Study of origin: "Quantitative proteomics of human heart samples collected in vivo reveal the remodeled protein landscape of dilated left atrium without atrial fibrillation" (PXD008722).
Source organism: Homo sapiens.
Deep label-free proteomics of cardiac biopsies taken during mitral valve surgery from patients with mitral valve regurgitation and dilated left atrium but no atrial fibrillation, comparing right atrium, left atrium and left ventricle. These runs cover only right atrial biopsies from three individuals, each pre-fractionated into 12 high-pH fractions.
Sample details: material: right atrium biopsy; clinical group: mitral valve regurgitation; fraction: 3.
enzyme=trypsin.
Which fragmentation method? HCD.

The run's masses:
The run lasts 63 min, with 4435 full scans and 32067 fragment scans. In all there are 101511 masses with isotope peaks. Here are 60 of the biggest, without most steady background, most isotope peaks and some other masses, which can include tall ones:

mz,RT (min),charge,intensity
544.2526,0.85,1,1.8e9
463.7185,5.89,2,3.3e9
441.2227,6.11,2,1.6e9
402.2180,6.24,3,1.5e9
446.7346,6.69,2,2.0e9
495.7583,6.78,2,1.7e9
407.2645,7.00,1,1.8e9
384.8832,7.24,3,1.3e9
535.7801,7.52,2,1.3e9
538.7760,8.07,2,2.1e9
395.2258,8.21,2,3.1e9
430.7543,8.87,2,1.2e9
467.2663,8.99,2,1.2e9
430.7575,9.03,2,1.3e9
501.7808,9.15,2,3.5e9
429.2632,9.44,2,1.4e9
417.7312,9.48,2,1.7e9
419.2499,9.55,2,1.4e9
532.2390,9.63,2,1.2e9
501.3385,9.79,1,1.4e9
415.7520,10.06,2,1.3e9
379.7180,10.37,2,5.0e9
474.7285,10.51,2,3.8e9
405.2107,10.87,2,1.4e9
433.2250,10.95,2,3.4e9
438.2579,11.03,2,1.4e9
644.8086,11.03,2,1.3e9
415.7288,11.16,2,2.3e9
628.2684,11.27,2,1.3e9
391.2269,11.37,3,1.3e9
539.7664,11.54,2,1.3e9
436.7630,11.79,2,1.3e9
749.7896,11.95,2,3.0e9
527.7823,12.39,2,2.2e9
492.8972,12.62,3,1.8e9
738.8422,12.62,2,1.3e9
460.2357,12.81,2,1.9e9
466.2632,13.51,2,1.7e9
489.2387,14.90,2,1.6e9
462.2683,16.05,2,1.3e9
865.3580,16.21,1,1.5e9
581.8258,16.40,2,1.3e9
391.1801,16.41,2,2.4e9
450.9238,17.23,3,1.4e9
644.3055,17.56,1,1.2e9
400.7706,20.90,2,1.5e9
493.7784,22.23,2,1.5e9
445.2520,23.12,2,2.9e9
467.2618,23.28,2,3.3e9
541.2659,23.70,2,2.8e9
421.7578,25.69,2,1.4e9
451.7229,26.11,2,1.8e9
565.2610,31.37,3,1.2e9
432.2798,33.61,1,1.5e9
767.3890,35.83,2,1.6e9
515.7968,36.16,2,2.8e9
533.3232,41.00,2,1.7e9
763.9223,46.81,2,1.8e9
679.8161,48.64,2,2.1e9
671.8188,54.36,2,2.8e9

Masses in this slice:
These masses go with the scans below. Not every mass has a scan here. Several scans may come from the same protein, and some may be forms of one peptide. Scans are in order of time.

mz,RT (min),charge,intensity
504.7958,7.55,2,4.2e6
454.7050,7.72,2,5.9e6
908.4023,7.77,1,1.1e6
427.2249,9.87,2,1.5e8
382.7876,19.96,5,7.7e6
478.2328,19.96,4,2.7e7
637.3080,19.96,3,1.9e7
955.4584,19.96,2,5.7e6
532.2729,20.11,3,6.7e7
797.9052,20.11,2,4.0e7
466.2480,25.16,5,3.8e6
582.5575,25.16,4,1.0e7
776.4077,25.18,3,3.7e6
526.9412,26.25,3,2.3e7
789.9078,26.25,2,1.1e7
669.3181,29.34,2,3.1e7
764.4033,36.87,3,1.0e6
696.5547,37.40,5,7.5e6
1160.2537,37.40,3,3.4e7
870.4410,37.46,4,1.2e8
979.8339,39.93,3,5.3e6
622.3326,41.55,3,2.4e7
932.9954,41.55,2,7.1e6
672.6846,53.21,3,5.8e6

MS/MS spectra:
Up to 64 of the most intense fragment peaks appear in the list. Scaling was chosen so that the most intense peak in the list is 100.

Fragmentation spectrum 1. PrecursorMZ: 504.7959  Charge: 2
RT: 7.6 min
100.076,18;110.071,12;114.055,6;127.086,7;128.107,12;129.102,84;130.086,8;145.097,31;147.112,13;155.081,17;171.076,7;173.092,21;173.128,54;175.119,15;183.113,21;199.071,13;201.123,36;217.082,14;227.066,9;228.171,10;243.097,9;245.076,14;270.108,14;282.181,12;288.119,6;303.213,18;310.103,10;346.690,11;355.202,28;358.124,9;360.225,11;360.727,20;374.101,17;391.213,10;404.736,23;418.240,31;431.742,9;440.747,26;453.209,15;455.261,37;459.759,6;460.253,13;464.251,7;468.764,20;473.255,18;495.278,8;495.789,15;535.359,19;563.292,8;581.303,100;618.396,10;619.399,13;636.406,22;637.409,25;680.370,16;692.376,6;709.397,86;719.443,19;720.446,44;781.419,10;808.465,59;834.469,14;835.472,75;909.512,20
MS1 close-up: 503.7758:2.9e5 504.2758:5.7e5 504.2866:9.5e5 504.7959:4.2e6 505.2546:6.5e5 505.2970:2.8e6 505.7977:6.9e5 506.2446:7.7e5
Matched peaks: {"147.112": "y1 +K", "303.213": "y2 +R", "418.240": "y3 +D", "581.303": "y4 +Y", "709.397": "y5 +K", "355.202": "y5++", "808.465": "y6 +V", "404.736": "y6++", "909.512": "y7 +T", "455.261": "y7++", "201.123": "b2 +VT", "431.742": "b7++", "129.102": "y1-H2O", "130.086": "y1-NH3", "563.292": "y4-H2O", "692.376": "y5-NH3", "346.690": "y5-NH3++", "183.113": "b2-H2O", "282.181": "b3-H2O", "173.128": "a2", "495.789": "prec-H2O++", "228.171": "int. VK"}
Best candidate: VTVKYDRK - very strong, 99%
Protein: Protein phosphatase 1 regulatory subunit 14B (PPP1R14B, Q96C90) (or a close relative)

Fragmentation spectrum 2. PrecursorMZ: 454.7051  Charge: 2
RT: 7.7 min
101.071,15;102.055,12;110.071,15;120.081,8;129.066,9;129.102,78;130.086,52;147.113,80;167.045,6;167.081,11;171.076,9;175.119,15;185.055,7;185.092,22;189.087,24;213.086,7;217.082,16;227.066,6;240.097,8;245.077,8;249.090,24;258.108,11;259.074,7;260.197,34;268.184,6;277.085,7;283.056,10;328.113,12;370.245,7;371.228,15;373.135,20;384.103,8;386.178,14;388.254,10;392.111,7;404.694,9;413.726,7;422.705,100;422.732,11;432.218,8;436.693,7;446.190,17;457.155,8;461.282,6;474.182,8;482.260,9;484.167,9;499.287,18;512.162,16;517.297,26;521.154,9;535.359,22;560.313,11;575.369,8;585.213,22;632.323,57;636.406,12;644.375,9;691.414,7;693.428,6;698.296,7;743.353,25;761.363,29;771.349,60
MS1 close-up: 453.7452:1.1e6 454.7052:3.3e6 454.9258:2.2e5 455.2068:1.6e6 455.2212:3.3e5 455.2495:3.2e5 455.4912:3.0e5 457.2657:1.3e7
Matched peaks: {"147.113": "y1 +K", "260.197": "y2 +L", "388.254": "y3 +Q", "517.297": "y4 +E", "632.323": "y5 +D", "761.363": "y6 +E", "277.085": "b2 +M(ox)E", "392.111": "b3 +D", "521.154": "b4 +E", "129.102": "y1-H2O", "130.086": "y1-NH3", "370.245": "y3-H2O", "371.228": "y3-NH3", "499.287": "y4-H2O", "743.353": "y6-H2O", "213.086": "b2-CH4SO", "259.074": "b2-H2O", "328.113": "b3-CH4SO", "457.155": "b4-CH4SO", "585.213": "b5-CH4SO", "698.296": "b6-CH4SO", "249.090": "a2", "422.705": "prec-CH4SO++", "446.190": "prec-NH3++", "373.135": "int. DEQ", "101.071": "imm(Q)", "102.055": "imm(E)"}
Best candidate: M(ox)EDEQLK - very strong, 99%
Protein: Copper chaperone for superoxide dismutase (CCS, O14618)

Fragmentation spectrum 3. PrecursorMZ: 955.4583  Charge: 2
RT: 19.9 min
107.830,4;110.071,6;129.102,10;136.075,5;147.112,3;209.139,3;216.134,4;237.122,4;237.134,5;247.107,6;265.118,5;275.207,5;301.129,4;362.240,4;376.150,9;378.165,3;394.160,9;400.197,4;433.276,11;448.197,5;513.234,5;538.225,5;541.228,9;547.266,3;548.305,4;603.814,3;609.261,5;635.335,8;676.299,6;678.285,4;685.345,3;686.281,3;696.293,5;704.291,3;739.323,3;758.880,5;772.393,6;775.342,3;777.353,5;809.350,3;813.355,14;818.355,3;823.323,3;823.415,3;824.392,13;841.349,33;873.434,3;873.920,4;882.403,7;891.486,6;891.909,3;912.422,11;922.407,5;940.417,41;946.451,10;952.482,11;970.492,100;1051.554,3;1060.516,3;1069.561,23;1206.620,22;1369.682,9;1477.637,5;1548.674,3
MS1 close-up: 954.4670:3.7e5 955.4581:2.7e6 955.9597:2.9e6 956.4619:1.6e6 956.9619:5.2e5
Matched peaks: {"147.112": "y1 +K", "275.207": "y2 +K", "362.240": "y3 +S", "433.276": "y4 +A", "548.305": "y5 +D", "635.335": "y6 +S", "772.393": "y7 +H", "873.434": "y8 +T", "970.492": "y9 +P", "1069.561": "y10 +V", "1206.620": "y11 +H", "603.814": "y11++", "1369.682": "y12 +Y", "685.345": "y12++", "758.880": "y13++ +F", "873.920": "y15++ +TE", "265.118": "b2 +YT", "394.160": "b3 +E", "541.228": "b4 +F", "704.291": "b5 +Y", "841.349": "b6 +H", "940.417": "b7 +V", "1477.637": "b12", "739.323": "b12++", "1548.674": "b13 +A", "818.355": "b14++ +S", "882.403": "b15++ +K", "129.102": "y1-H2O", "952.482": "y9-H2O", "1051.554": "y10-H2O", "247.107": "b2-H2O", "376.150": "b3-H2O", "686.281": "b5-H2O", "922.407": "b7-H2O", "809.350": "b14-H2O++", "237.122": "a2", "513.234": "a4", "676.299": "a5", "813.355": "a6", "912.422": "a7", "946.451": "prec-H2O++", "209.139": "int. HV-CO", "216.134": "int. SK", "237.134": "int. HV", "301.129": "int. YH", "378.165": "int. TEF", "400.197": "int. YHV", "448.197": "int. FYH", "538.225": "int. PTHSD", "547.266": "int. FYHV", "609.261": "int. PTHSDA", "110.071": "imm(H)", "136.075": "imm(Y)"}
Best candidate: YTEFYHVPTHSDASKK - very strong, 99%
Protein: Isoform 6 of PDZ and LIM domain protein 5 (PDLIM5, Q96HC4-6) (or a close relative)

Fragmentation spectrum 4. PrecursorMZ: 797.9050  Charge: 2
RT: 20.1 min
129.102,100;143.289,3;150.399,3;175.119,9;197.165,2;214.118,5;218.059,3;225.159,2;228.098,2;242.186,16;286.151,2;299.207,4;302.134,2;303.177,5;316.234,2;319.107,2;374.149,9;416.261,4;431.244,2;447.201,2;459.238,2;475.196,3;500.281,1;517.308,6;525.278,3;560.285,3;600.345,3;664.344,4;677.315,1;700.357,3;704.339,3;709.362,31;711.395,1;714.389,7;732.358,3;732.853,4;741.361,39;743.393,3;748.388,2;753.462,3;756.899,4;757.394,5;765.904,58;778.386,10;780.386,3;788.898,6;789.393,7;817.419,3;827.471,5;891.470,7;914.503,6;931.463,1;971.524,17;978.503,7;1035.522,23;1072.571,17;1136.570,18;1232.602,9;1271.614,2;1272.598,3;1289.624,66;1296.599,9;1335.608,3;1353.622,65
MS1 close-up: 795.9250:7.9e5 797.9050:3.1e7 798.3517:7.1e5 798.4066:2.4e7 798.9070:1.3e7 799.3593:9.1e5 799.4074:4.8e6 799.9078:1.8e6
Matched peaks: {"175.119": "y1 +R", "303.177": "y2 +Q", "416.261": "y3 +L", "517.308": "y4 +T", "664.344": "y5 +M(ox)", "778.386": "y6 +N", "891.470": "y7 +L", "978.503": "y8 +S", "1035.522": "y9 +G", "1136.570": "y10 +T", "1296.599": "y11 +C(cam)", "1353.622": "y12 +G", "677.315": "y12++", "741.361": "y13++ +K", "242.186": "b2 +IK", "299.207": "b3 +G", "459.238": "b4 +C(cam)", "560.285": "b5 +T", "704.339": "b7 +GS", "817.419": "b8 +L", "931.463": "b9 +N", "286.151": "y2-NH3", "500.281": "y4-NH3", "600.345": "y5-CH4SO", "714.389": "y6-CH4SO", "827.471": "y7-CH4SO", "914.503": "y8-CH4SO", "971.524": "y9-CH4SO", "1072.571": "y10-CH4SO", "1232.602": "y11-CH4SO", "1289.624": "y12-CH4SO", "1335.608": "y12-H2O", "709.362": "y13-CH4SO++", "732.358": "y13-H2O++", "732.853": "y13-NH3++", "225.159": "b2-NH3", "431.244": "a4", "765.904": "prec-CH4SO++", "788.898": "prec-H2O++", "789.393": "prec-NH3++", "218.059": "int. GC(cam)", "319.107": "int. GC(cam)T", "447.201": "int. KGC(cam)T"}
Best candidate: IKGC(cam)TGSLNM(ox)TLQR - very strong, 99%
Protein: Isoform 6 of PDZ and LIM domain protein 5 (PDLIM5, Q96HC4-6) (or a close relative)

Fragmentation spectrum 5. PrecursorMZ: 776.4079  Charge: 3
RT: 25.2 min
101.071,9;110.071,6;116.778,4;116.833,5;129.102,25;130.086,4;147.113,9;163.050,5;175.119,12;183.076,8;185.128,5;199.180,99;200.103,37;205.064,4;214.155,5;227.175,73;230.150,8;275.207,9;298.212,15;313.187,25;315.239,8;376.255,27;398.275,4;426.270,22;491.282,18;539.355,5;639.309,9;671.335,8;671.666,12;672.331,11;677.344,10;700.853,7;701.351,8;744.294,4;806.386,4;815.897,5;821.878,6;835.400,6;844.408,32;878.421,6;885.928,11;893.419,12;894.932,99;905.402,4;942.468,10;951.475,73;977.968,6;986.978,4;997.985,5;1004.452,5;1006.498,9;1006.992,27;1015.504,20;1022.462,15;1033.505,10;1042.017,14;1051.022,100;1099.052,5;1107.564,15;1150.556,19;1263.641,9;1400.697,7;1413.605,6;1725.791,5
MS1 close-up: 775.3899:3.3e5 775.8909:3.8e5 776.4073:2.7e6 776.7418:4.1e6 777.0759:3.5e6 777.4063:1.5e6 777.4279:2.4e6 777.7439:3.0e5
Matched peaks: {"147.113": "y1 +K", "275.207": "y2 +K", "376.255": "y3 +T", "491.282": "y4 +N(deam)", "677.344": "y6 +AD", "806.386": "y7 +E", "893.419": "y8 +S", "1022.462": "y9 +E", "1150.556": "y10 +K", "1263.641": "y11 +L", "1400.697": "y12 +H", "700.853": "y12++", "815.897": "y14++ +TE", "844.408": "y15++ +G", "894.932": "y16++ +T", "951.475": "y17++ +I", "1015.504": "y18++ +Q", "1051.022": "y19++ +A", "1107.564": "y20++ +L", "227.175": "b2 +IL", "298.212": "b3 +A", "426.270": "b4 +Q", "539.355": "b5 +I", "129.102": "y1-H2O", "130.086": "y1-NH3", "1004.452": "y9-H2O", "835.400": "y15-H2O++", "885.928": "y16-H2O++", "942.468": "y17-H2O++", "1006.498": "y18-H2O++", "1006.992": "y18-NH3++", "1042.017": "y19-H2O++", "1099.052": "y20-NH3++", "199.180": "a2", "398.275": "a4", "185.128": "int. LA", "200.103": "int. AQ", "230.150": "int. TK", "313.187": "int. LAQ", "101.071": "imm(Q)", "110.071": "imm(H)", "701.351": "y12++ M+1"}
Best candidate: ILAQITGTEHLKESEADN(deam)TKK - very strong, 99%
Protein: Isoform 6 of PDZ and LIM domain protein 5 (PDLIM5, Q96HC4-6) (or a close relative)

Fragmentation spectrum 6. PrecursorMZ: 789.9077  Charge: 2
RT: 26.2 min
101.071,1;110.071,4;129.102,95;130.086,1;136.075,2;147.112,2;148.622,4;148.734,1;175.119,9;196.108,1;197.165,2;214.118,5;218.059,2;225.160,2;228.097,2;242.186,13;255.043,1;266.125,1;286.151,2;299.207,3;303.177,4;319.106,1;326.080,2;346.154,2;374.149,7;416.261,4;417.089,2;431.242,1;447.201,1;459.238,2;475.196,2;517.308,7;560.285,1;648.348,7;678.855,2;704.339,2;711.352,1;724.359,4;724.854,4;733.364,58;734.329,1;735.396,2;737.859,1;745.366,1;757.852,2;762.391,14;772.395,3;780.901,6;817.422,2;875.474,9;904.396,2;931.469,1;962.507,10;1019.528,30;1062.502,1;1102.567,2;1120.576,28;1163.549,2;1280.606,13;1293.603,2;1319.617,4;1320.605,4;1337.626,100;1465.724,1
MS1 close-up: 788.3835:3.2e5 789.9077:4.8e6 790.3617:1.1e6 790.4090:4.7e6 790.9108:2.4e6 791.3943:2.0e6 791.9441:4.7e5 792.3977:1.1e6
Relative to scan 4, the neutral mass is about 15.99 Da lighter. Shared peaks include scan 4's b5, b7, b8, b9, y1, y2, y3 and y4. Moved by the same mass: scan 4's y5 to 648.348, y6 to 762.391, y7 to 875.474, y8 to 962.507, y9 to 1019.528.
Matched peaks: {"175.119": "y1 +R", "303.177": "y2 +Q", "416.261": "y3 +L", "517.308": "y4 +T", "648.348": "y5 +M", "762.391": "y6 +N", "875.474": "y7 +L", "962.507": "y8 +S", "1019.528": "y9 +G", "1120.576": "y10 +T", "1280.606": "y11 +C(cam)", "1337.626": "y12 +G", "1465.724": "y13 +K", "733.364": "y13++", "242.186": "b2 +IK", "299.207": "b3 +G", "459.238": "b4 +C(cam)", "560.285": "b5 +T", "704.339": "b7 +GS", "817.422": "b8 +L", "931.469": "b9 +N", "1062.502": "b10 +M", "1163.549": "b11 +T", "286.151": "y2-NH3", "745.366": "y6-NH3", "1102.567": "y10-H2O", "1319.617": "y12-H2O", "1320.605": "y12-NH3", "724.359": "y13-H2O++", "724.854": "y13-NH3++", "225.160": "b2-NH3", "431.242": "a4", "780.901": "prec-H2O++", "218.059": "int. GC(cam)", "319.106": "int. GC(cam)T", "346.154": "int. KGC(cam)", "447.201": "int. KGC(cam)T", "101.071": "imm(Q)"}
Best candidate: IKGC(cam)TGSLNMTLQR - very strong, 99%
Protein: Isoform 6 of PDZ and LIM domain protein 5 (PDLIM5, Q96HC4-6) (or a close relative)

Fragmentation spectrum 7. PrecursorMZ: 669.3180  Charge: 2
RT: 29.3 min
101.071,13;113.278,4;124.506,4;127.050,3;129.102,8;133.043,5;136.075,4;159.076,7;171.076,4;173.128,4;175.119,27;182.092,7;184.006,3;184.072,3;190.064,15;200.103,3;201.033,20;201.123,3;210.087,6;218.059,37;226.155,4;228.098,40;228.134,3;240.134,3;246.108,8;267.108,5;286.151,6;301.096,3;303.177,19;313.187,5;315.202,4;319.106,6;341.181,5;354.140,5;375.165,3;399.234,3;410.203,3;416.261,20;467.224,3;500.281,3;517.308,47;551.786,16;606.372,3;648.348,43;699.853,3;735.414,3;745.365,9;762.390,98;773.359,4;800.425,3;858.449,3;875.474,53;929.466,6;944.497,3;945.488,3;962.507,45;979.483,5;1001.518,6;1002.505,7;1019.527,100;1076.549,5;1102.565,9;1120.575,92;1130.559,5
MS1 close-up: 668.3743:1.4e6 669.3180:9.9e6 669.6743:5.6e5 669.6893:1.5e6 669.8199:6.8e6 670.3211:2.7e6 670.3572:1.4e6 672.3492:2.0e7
Relative to scan 6, the neutral mass is about 241.18 Da lighter. Shared peaks include that scan's y3, y4, y5, y6, y7, y8, y9 and y10. Moved by the same mass: that scan's b4 to 218.059 (b2 here), b5 to 319.106 (b3 here).
Matched peaks: {"175.119": "y1 +R", "303.177": "y2 +Q", "416.261": "y3 +L", "517.308": "y4 +T", "648.348": "y5 +M", "762.390": "y6 +N", "875.474": "y7 +L", "962.507": "y8 +S", "1019.527": "y9 +G", "1120.575": "y10 +T", "218.059": "b2 +GC(cam)", "319.106": "b3 +T", "286.151": "y2-NH3", "399.234": "y3-NH3", "500.281": "y4-NH3", "745.365": "y6-NH3", "858.449": "y7-NH3", "944.497": "y8-H2O", "945.488": "y8-NH3", "1001.518": "y9-H2O", "1002.505": "y9-NH3", "1102.565": "y10-H2O", "551.786": "y10-H2O++", "301.096": "b3-H2O", "190.064": "a2", "159.076": "int. TG", "173.128": "int. SL-CO", "201.123": "int. SL", "228.098": "int. TGS-H2O", "228.134": "int. LN", "246.108": "int. TGS", "101.071": "imm(Q)", "133.043": "imm(C(cam))"}
Best candidate: GC(cam)TGSLNMTLQR - very strong, 99%
Protein: Isoform 6 of PDZ and LIM domain protein 5 (PDLIM5, Q96HC4-6) (or a close relative)

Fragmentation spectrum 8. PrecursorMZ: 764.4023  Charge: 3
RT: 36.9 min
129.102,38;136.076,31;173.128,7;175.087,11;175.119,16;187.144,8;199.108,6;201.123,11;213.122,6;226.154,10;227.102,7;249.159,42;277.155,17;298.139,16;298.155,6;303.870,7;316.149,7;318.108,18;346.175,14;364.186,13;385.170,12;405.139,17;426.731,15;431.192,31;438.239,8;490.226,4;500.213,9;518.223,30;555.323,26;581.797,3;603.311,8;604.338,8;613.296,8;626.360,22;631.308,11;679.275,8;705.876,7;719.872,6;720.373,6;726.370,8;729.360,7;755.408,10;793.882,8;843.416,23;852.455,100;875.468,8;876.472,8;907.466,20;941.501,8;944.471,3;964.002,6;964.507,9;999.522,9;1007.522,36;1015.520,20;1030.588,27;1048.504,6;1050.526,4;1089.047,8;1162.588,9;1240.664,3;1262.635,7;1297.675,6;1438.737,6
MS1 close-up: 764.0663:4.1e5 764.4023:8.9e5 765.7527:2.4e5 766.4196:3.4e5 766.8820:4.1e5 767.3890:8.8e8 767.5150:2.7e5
Matched peaks: {"175.119": "y1 +R", "555.323": "y5", "626.360": "y6 +A", "755.408": "y7 +E", "852.455": "y8 +P", "426.731": "y8++", "1015.520": "y9 +Y", "1240.664": "y11 +PK", "1297.675": "y12 +G", "729.360": "y13++ +C(cam)", "793.882": "y14++ +E", "843.416": "y15++ +V", "907.466": "y16++ +K", "964.002": "y17++ +L", "1007.522": "y18++ +S", "1089.047": "y19++ +Y", "726.370": "y19+++", "277.155": "b2 +IY", "364.186": "b3 +S", "1050.526": "b9", "1438.737": "b12 +PKY", "719.872": "b12++", "346.175": "b3-H2O", "249.159": "a2", "173.128": "int. SL-CO", "199.108": "int. PE-CO", "201.123": "int. SL", "226.154": "int. PK", "227.102": "int. PE", "298.139": "int. PEA", "136.076": "imm(Y)", "720.373": "b12++ M+1", "964.507": "y17++ M+1"}
Best candidate: IYSLKVEC(cam)GPKYPEAPPSVR picked at isotope +1 - very strong, 99%
Protein: Ubiquitin-conjugating enzyme E2 variant 2 (UBE2V2, Q15819)

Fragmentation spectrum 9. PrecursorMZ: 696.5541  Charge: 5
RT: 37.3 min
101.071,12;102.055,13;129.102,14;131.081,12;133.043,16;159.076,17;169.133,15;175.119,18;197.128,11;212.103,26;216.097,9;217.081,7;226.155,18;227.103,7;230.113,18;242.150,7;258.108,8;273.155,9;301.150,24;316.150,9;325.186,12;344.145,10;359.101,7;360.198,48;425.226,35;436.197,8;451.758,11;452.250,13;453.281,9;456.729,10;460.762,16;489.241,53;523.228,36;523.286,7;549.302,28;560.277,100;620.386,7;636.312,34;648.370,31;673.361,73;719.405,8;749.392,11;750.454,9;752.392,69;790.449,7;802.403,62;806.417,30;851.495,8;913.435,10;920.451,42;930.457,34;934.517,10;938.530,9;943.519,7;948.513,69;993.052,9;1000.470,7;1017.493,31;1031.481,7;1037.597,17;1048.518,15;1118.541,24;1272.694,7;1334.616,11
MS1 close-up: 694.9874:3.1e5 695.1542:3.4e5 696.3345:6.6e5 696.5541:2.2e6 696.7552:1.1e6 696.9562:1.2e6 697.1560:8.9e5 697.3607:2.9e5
Matched peaks: {"175.119": "y1 +R", "360.198": "y3 +GQ", "489.241": "y4 +E", "560.277": "y5 +A", "673.361": "y6 +L", "802.403": "y7 +E", "930.457": "y8 +Q", "1017.493": "y9 +S", "1118.541": "y10 +T", "1334.616": "y12 +SE", "159.076": "b2 +AS", "230.113": "b3 +A", "301.150": "b4 +A", "752.392": "b8", "425.226": "b9++ +P", "948.513": "b10 +V", "523.286": "b11++ +P", "1272.694": "b13 +VQ", "943.519": "b19++", "993.052": "b20++ +V", "913.435": "y8-NH3", "456.729": "y8-H2O++", "1000.470": "y9-NH3", "212.103": "b3-H2O", "934.517": "b19-H2O++", "131.081": "a2", "273.155": "a4", "169.133": "int. PV-CO", "197.128": "int. PV", "216.097": "int. SQ", "217.081": "int. SE", "226.155": "int. PK", "227.103": "int. PE", "258.108": "int. QE", "325.186": "int. PVQ", "452.250": "int. PKPE", "453.281": "int. PVQK", "549.302": "int. PKPEP", "648.370": "int. PKPEPV", "101.071": "imm(Q)", "102.055": "imm(E)", "133.043": "imm(C(cam))"}
Best candidate: ASAAPKPEPVPVQKPTVTSVC(cam)SETSQELAEGQR - very strong, 99%
Protein: Isoform 6 of PDZ and LIM domain protein 5 (PDLIM5, Q96HC4-6) (or a close relative)

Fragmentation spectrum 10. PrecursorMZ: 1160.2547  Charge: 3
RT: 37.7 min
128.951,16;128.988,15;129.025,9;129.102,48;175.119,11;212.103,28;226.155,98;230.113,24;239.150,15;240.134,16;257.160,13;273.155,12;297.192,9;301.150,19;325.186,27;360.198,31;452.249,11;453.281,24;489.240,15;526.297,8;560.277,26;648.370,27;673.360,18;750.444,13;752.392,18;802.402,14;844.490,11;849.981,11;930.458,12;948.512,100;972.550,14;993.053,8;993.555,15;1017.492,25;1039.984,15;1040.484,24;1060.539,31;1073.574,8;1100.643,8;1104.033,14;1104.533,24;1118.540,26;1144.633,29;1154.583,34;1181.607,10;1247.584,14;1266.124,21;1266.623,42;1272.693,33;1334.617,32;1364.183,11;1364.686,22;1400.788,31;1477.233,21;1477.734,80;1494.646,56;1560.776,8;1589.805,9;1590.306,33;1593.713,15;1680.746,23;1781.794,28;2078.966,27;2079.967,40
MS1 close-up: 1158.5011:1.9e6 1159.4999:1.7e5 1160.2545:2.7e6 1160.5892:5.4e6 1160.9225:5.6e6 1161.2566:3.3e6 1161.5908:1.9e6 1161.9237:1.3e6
Same neutral mass as scan 9, at another charge and at about the same time. Recurring here: that scan's y4, y5, y6, y7, y8, y9, y10 and y12.
Matched peaks: {"175.119": "y1 +R", "360.198": "y3 +GQ", "489.240": "y4 +E", "560.277": "y5 +A", "673.360": "y6 +L", "802.402": "y7 +E", "930.458": "y8 +Q", "1017.492": "y9 +S", "1118.540": "y10 +T", "1247.584": "y11 +E", "1334.617": "y12 +S", "1494.646": "y13 +C(cam)", "1593.713": "y14 +V", "1680.746": "y15 +S", "1781.794": "y16 +T", "2078.966": "y19 +PTV", "1039.984": "y19++", "1104.033": "y20++ +K", "1266.124": "y23++ +PVQ", "1364.183": "y25++ +PV", "1477.233": "y27++ +PE", "1589.805": "y29++ +PK", "230.113": "b3 +ASA", "301.150": "b4 +A", "526.297": "b6 +PK", "752.392": "b8 +PE", "948.512": "b10 +PV", "1144.633": "b12 +PV", "1272.693": "b13 +Q", "1400.788": "b14 +K", "993.053": "b20++", "212.103": "b3-H2O", "1266.623": "b25-NH3++", "273.155": "a4", "1154.583": "prec-NH3+++", "226.155": "int. PK", "240.134": "int. AAP", "257.160": "int. QK", "297.192": "int. APK", "325.186": "int. PVQ", "452.249": "int. PKPE", "453.281": "int. PVQK", "648.370": "int. PKPEPV", "993.555": "b20++ M+1", "1040.484": "y19++ M+1", "1104.533": "y20++ M+1", "1364.686": "y25++ M+1", "2079.967": "y19 M+1"}
Best candidate: ASAAPKPEPVPVQKPTVTSVC(cam)SETSQELAEGQR - very strong, 99%
Protein: Isoform 6 of PDZ and LIM domain protein 5 (PDLIM5, Q96HC4-6) (or a close relative)

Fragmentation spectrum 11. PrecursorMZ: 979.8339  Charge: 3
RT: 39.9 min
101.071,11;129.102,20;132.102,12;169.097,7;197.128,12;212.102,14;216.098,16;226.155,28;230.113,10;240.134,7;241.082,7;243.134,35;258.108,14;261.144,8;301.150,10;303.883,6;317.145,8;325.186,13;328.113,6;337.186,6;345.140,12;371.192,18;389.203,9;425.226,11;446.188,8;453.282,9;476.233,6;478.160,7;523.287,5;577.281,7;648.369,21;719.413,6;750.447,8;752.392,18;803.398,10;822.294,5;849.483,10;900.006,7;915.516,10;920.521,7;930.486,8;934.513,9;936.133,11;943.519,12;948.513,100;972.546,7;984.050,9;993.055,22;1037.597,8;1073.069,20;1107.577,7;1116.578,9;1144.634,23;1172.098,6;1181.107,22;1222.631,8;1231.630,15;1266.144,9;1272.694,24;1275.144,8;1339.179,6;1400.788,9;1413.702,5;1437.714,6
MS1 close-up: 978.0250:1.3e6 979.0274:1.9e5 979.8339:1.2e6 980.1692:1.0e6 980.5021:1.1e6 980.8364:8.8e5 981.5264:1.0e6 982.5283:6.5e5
Against scan 9, the neutral mass is about 541.25 Da lighter. Shared peaks include that scan's b4, b8, b9++, b10, b11++, b13, b19++ and b20++. Moved by the same mass: that scan's y6 to 132.102 (y1 here), y7 to 261.144 (y2 here), y8 to 389.203 (y3 here), y9 to 476.233 (y4 here), y10 to 577.281 (y5 here).
Matched peaks: {"132.102": "y1 +L", "261.144": "y2 +E", "389.203": "y3 +Q", "476.233": "y4 +S", "577.281": "y5 +T", "230.113": "b3 +ASA", "301.150": "b4 +A", "752.392": "b8", "425.226": "b9++ +P", "948.513": "b10 +V", "523.287": "b11++ +P", "1144.634": "b12 +V", "1272.694": "b13 +Q", "1400.788": "b14 +K", "849.483": "b17++ +PTV", "900.006": "b18++ +T", "943.519": "b19++ +S", "993.055": "b20++ +V", "1073.069": "b21++ +C(cam)", "1116.578": "b22++ +S", "1181.107": "b23++ +E", "1231.630": "b24++ +T", "1275.144": "b25++ +S", "1339.179": "b26++ +Q", "243.134": "y2-H2O", "371.192": "y3-H2O", "212.102": "b3-H2O", "934.513": "b19-H2O++", "984.050": "b20-H2O++", "1107.577": "b22-H2O++", "1172.098": "b23-H2O++", "1222.631": "b24-H2O++", "1266.144": "b25-H2O++", "920.521": "a10", "169.097": "int. AP", "197.128": "int. PV", "216.098": "int. SQ", "226.155": "int. PK", "240.134": "int. AAP", "258.108": "int. QE", "317.145": "int. TSQ", "325.186": "int. PVQ", "345.140": "int. SQE", "446.188": "int. ETSQ", "453.282": "int. PVQK", "478.160": "int. C(cam)SET", "648.369": "int. PKPEPV", "101.071": "imm(Q)"}
Best candidate: ASAAPKPEPVPVQKPTVTSVC(cam)SETSQEL - very strong, 99%
Protein: Isoform 6 of PDZ and LIM domain protein 5 (PDLIM5, Q96HC4-6) (or a close relative)

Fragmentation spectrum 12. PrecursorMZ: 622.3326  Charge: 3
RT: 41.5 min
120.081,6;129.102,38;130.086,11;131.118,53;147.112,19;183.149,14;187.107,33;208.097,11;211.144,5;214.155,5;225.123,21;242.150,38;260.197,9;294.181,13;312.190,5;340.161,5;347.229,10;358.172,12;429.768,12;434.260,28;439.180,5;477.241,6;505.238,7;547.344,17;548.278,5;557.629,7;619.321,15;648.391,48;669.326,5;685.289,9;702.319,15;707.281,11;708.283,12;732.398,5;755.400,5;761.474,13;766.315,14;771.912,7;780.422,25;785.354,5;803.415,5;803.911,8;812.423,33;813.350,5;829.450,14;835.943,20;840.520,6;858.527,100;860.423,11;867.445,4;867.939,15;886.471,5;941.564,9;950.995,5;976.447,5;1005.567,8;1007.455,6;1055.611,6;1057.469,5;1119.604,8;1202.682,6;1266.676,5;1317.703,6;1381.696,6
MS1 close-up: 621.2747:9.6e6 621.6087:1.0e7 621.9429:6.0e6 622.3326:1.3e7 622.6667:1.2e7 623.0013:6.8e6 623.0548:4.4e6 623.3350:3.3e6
Matched peaks: {"147.112": "y1 +K", "260.197": "y2 +L", "347.229": "y3 +S", "434.260": "y4 +S", "547.344": "y5 +I", "648.391": "y6 +T", "761.474": "y7 +L", "858.527": "y8 +P", "429.768": "y8++", "1005.567": "y9 +M(ox)", "1119.604": "y10 +N", "1266.676": "y11 +F", "1381.696": "y12 +D", "755.400": "y13++ +K", "812.423": "y15++ +GG", "242.150": "b2 +LQ", "860.423": "b8", "1007.455": "b9 +M(ox)", "129.102": "y1-H2O", "130.086": "y1-NH3", "840.520": "y8-H2O", "941.564": "y9-CH4SO", "1055.611": "y10-CH4SO", "1202.682": "y11-CH4SO", "1317.703": "y12-CH4SO", "780.422": "y15-CH4SO++", "803.911": "y15-NH3++", "867.445": "y16-H2O++", "867.939": "y16-NH3++", "225.123": "b2-NH3", "214.155": "a2", "183.149": "int. PL-CO", "211.144": "int. PL", "294.181": "int. PLT-H2O", "312.190": "int. PLT", "358.172": "int. GGKD", "505.238": "int. KDFN", "120.081": "imm(F)"}
Best candidate: LQGGKDFNM(ox)PLTISSLK - very strong, 99%
Protein: Isoform 6 of PDZ and LIM domain protein 5 (PDLIM5, Q96HC4-6) (or a close relative)

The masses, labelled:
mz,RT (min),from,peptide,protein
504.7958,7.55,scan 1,VTVKYDRK,PPP1R14B (or a close relative)
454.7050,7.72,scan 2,M(ox)EDEQLK,CCS
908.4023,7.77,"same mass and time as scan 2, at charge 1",M(ox)EDEQLK,CCS
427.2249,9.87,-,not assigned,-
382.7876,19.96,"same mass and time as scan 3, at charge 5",YTEFYHVPTHSDASKK,PDLIM5 (or a close relative)
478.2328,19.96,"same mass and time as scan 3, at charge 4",YTEFYHVPTHSDASKK,PDLIM5 (or a close relative)
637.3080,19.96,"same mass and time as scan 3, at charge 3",YTEFYHVPTHSDASKK,PDLIM5 (or a close relative)
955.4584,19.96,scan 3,YTEFYHVPTHSDASKK,PDLIM5 (or a close relative)
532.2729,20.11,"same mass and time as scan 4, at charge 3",IKGC(cam)TGSLNM(ox)TLQR,PDLIM5 (or a close relative)
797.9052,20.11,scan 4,IKGC(cam)TGSLNM(ox)TLQR,PDLIM5 (or a close relative)
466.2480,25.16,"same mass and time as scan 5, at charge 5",ILAQITGTEHLKESEADN(deam)TKK,PDLIM5 (or a close relative)
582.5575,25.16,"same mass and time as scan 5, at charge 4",ILAQITGTEHLKESEADN(deam)TKK,PDLIM5 (or a close relative)
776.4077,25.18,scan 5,ILAQITGTEHLKESEADN(deam)TKK,PDLIM5 (or a close relative)
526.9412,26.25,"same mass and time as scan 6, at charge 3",IKGC(cam)TGSLNMTLQR,PDLIM5 (or a close relative)
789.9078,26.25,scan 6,IKGC(cam)TGSLNMTLQR,PDLIM5 (or a close relative)
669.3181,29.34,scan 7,GC(cam)TGSLNMTLQR,PDLIM5 (or a close relative)
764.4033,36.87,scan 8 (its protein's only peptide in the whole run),IYSLKVEC(cam)GPKYPEAPPSVR picked at isotope +1,UBE2V2 (rests on one peptide)
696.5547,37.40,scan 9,ASAAPKPEPVPVQKPTVTSVC(cam)SETSQELAEGQR,PDLIM5 (or a close relative)
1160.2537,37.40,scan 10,ASAAPKPEPVPVQKPTVTSVC(cam)SETSQELAEGQR,PDLIM5 (or a close relative)
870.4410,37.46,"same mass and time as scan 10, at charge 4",ASAAPKPEPVPVQKPTVTSVC(cam)SETSQELAEGQR,PDLIM5 (or a close relative)
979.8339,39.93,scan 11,ASAAPKPEPVPVQKPTVTSVC(cam)SETSQEL,PDLIM5 (or a close relative)
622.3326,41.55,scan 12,LQGGKDFNM(ox)PLTISSLK,PDLIM5 (or a close relative)
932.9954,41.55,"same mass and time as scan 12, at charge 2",LQGGKDFNM(ox)PLTISSLK,PDLIM5 (or a close relative)
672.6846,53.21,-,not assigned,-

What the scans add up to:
- Scans 3, 4, 5, 6, 7, 9, 10, 11 and 12: 7 peptides of Isoform 6 of PDZ and LIM domain protein 5 (PDLIM5, Q96HC4-6). These scans cover residues 18-34, 70-116, 144-159 and 182-202 of its 625 residues. Each could also come from a close relative.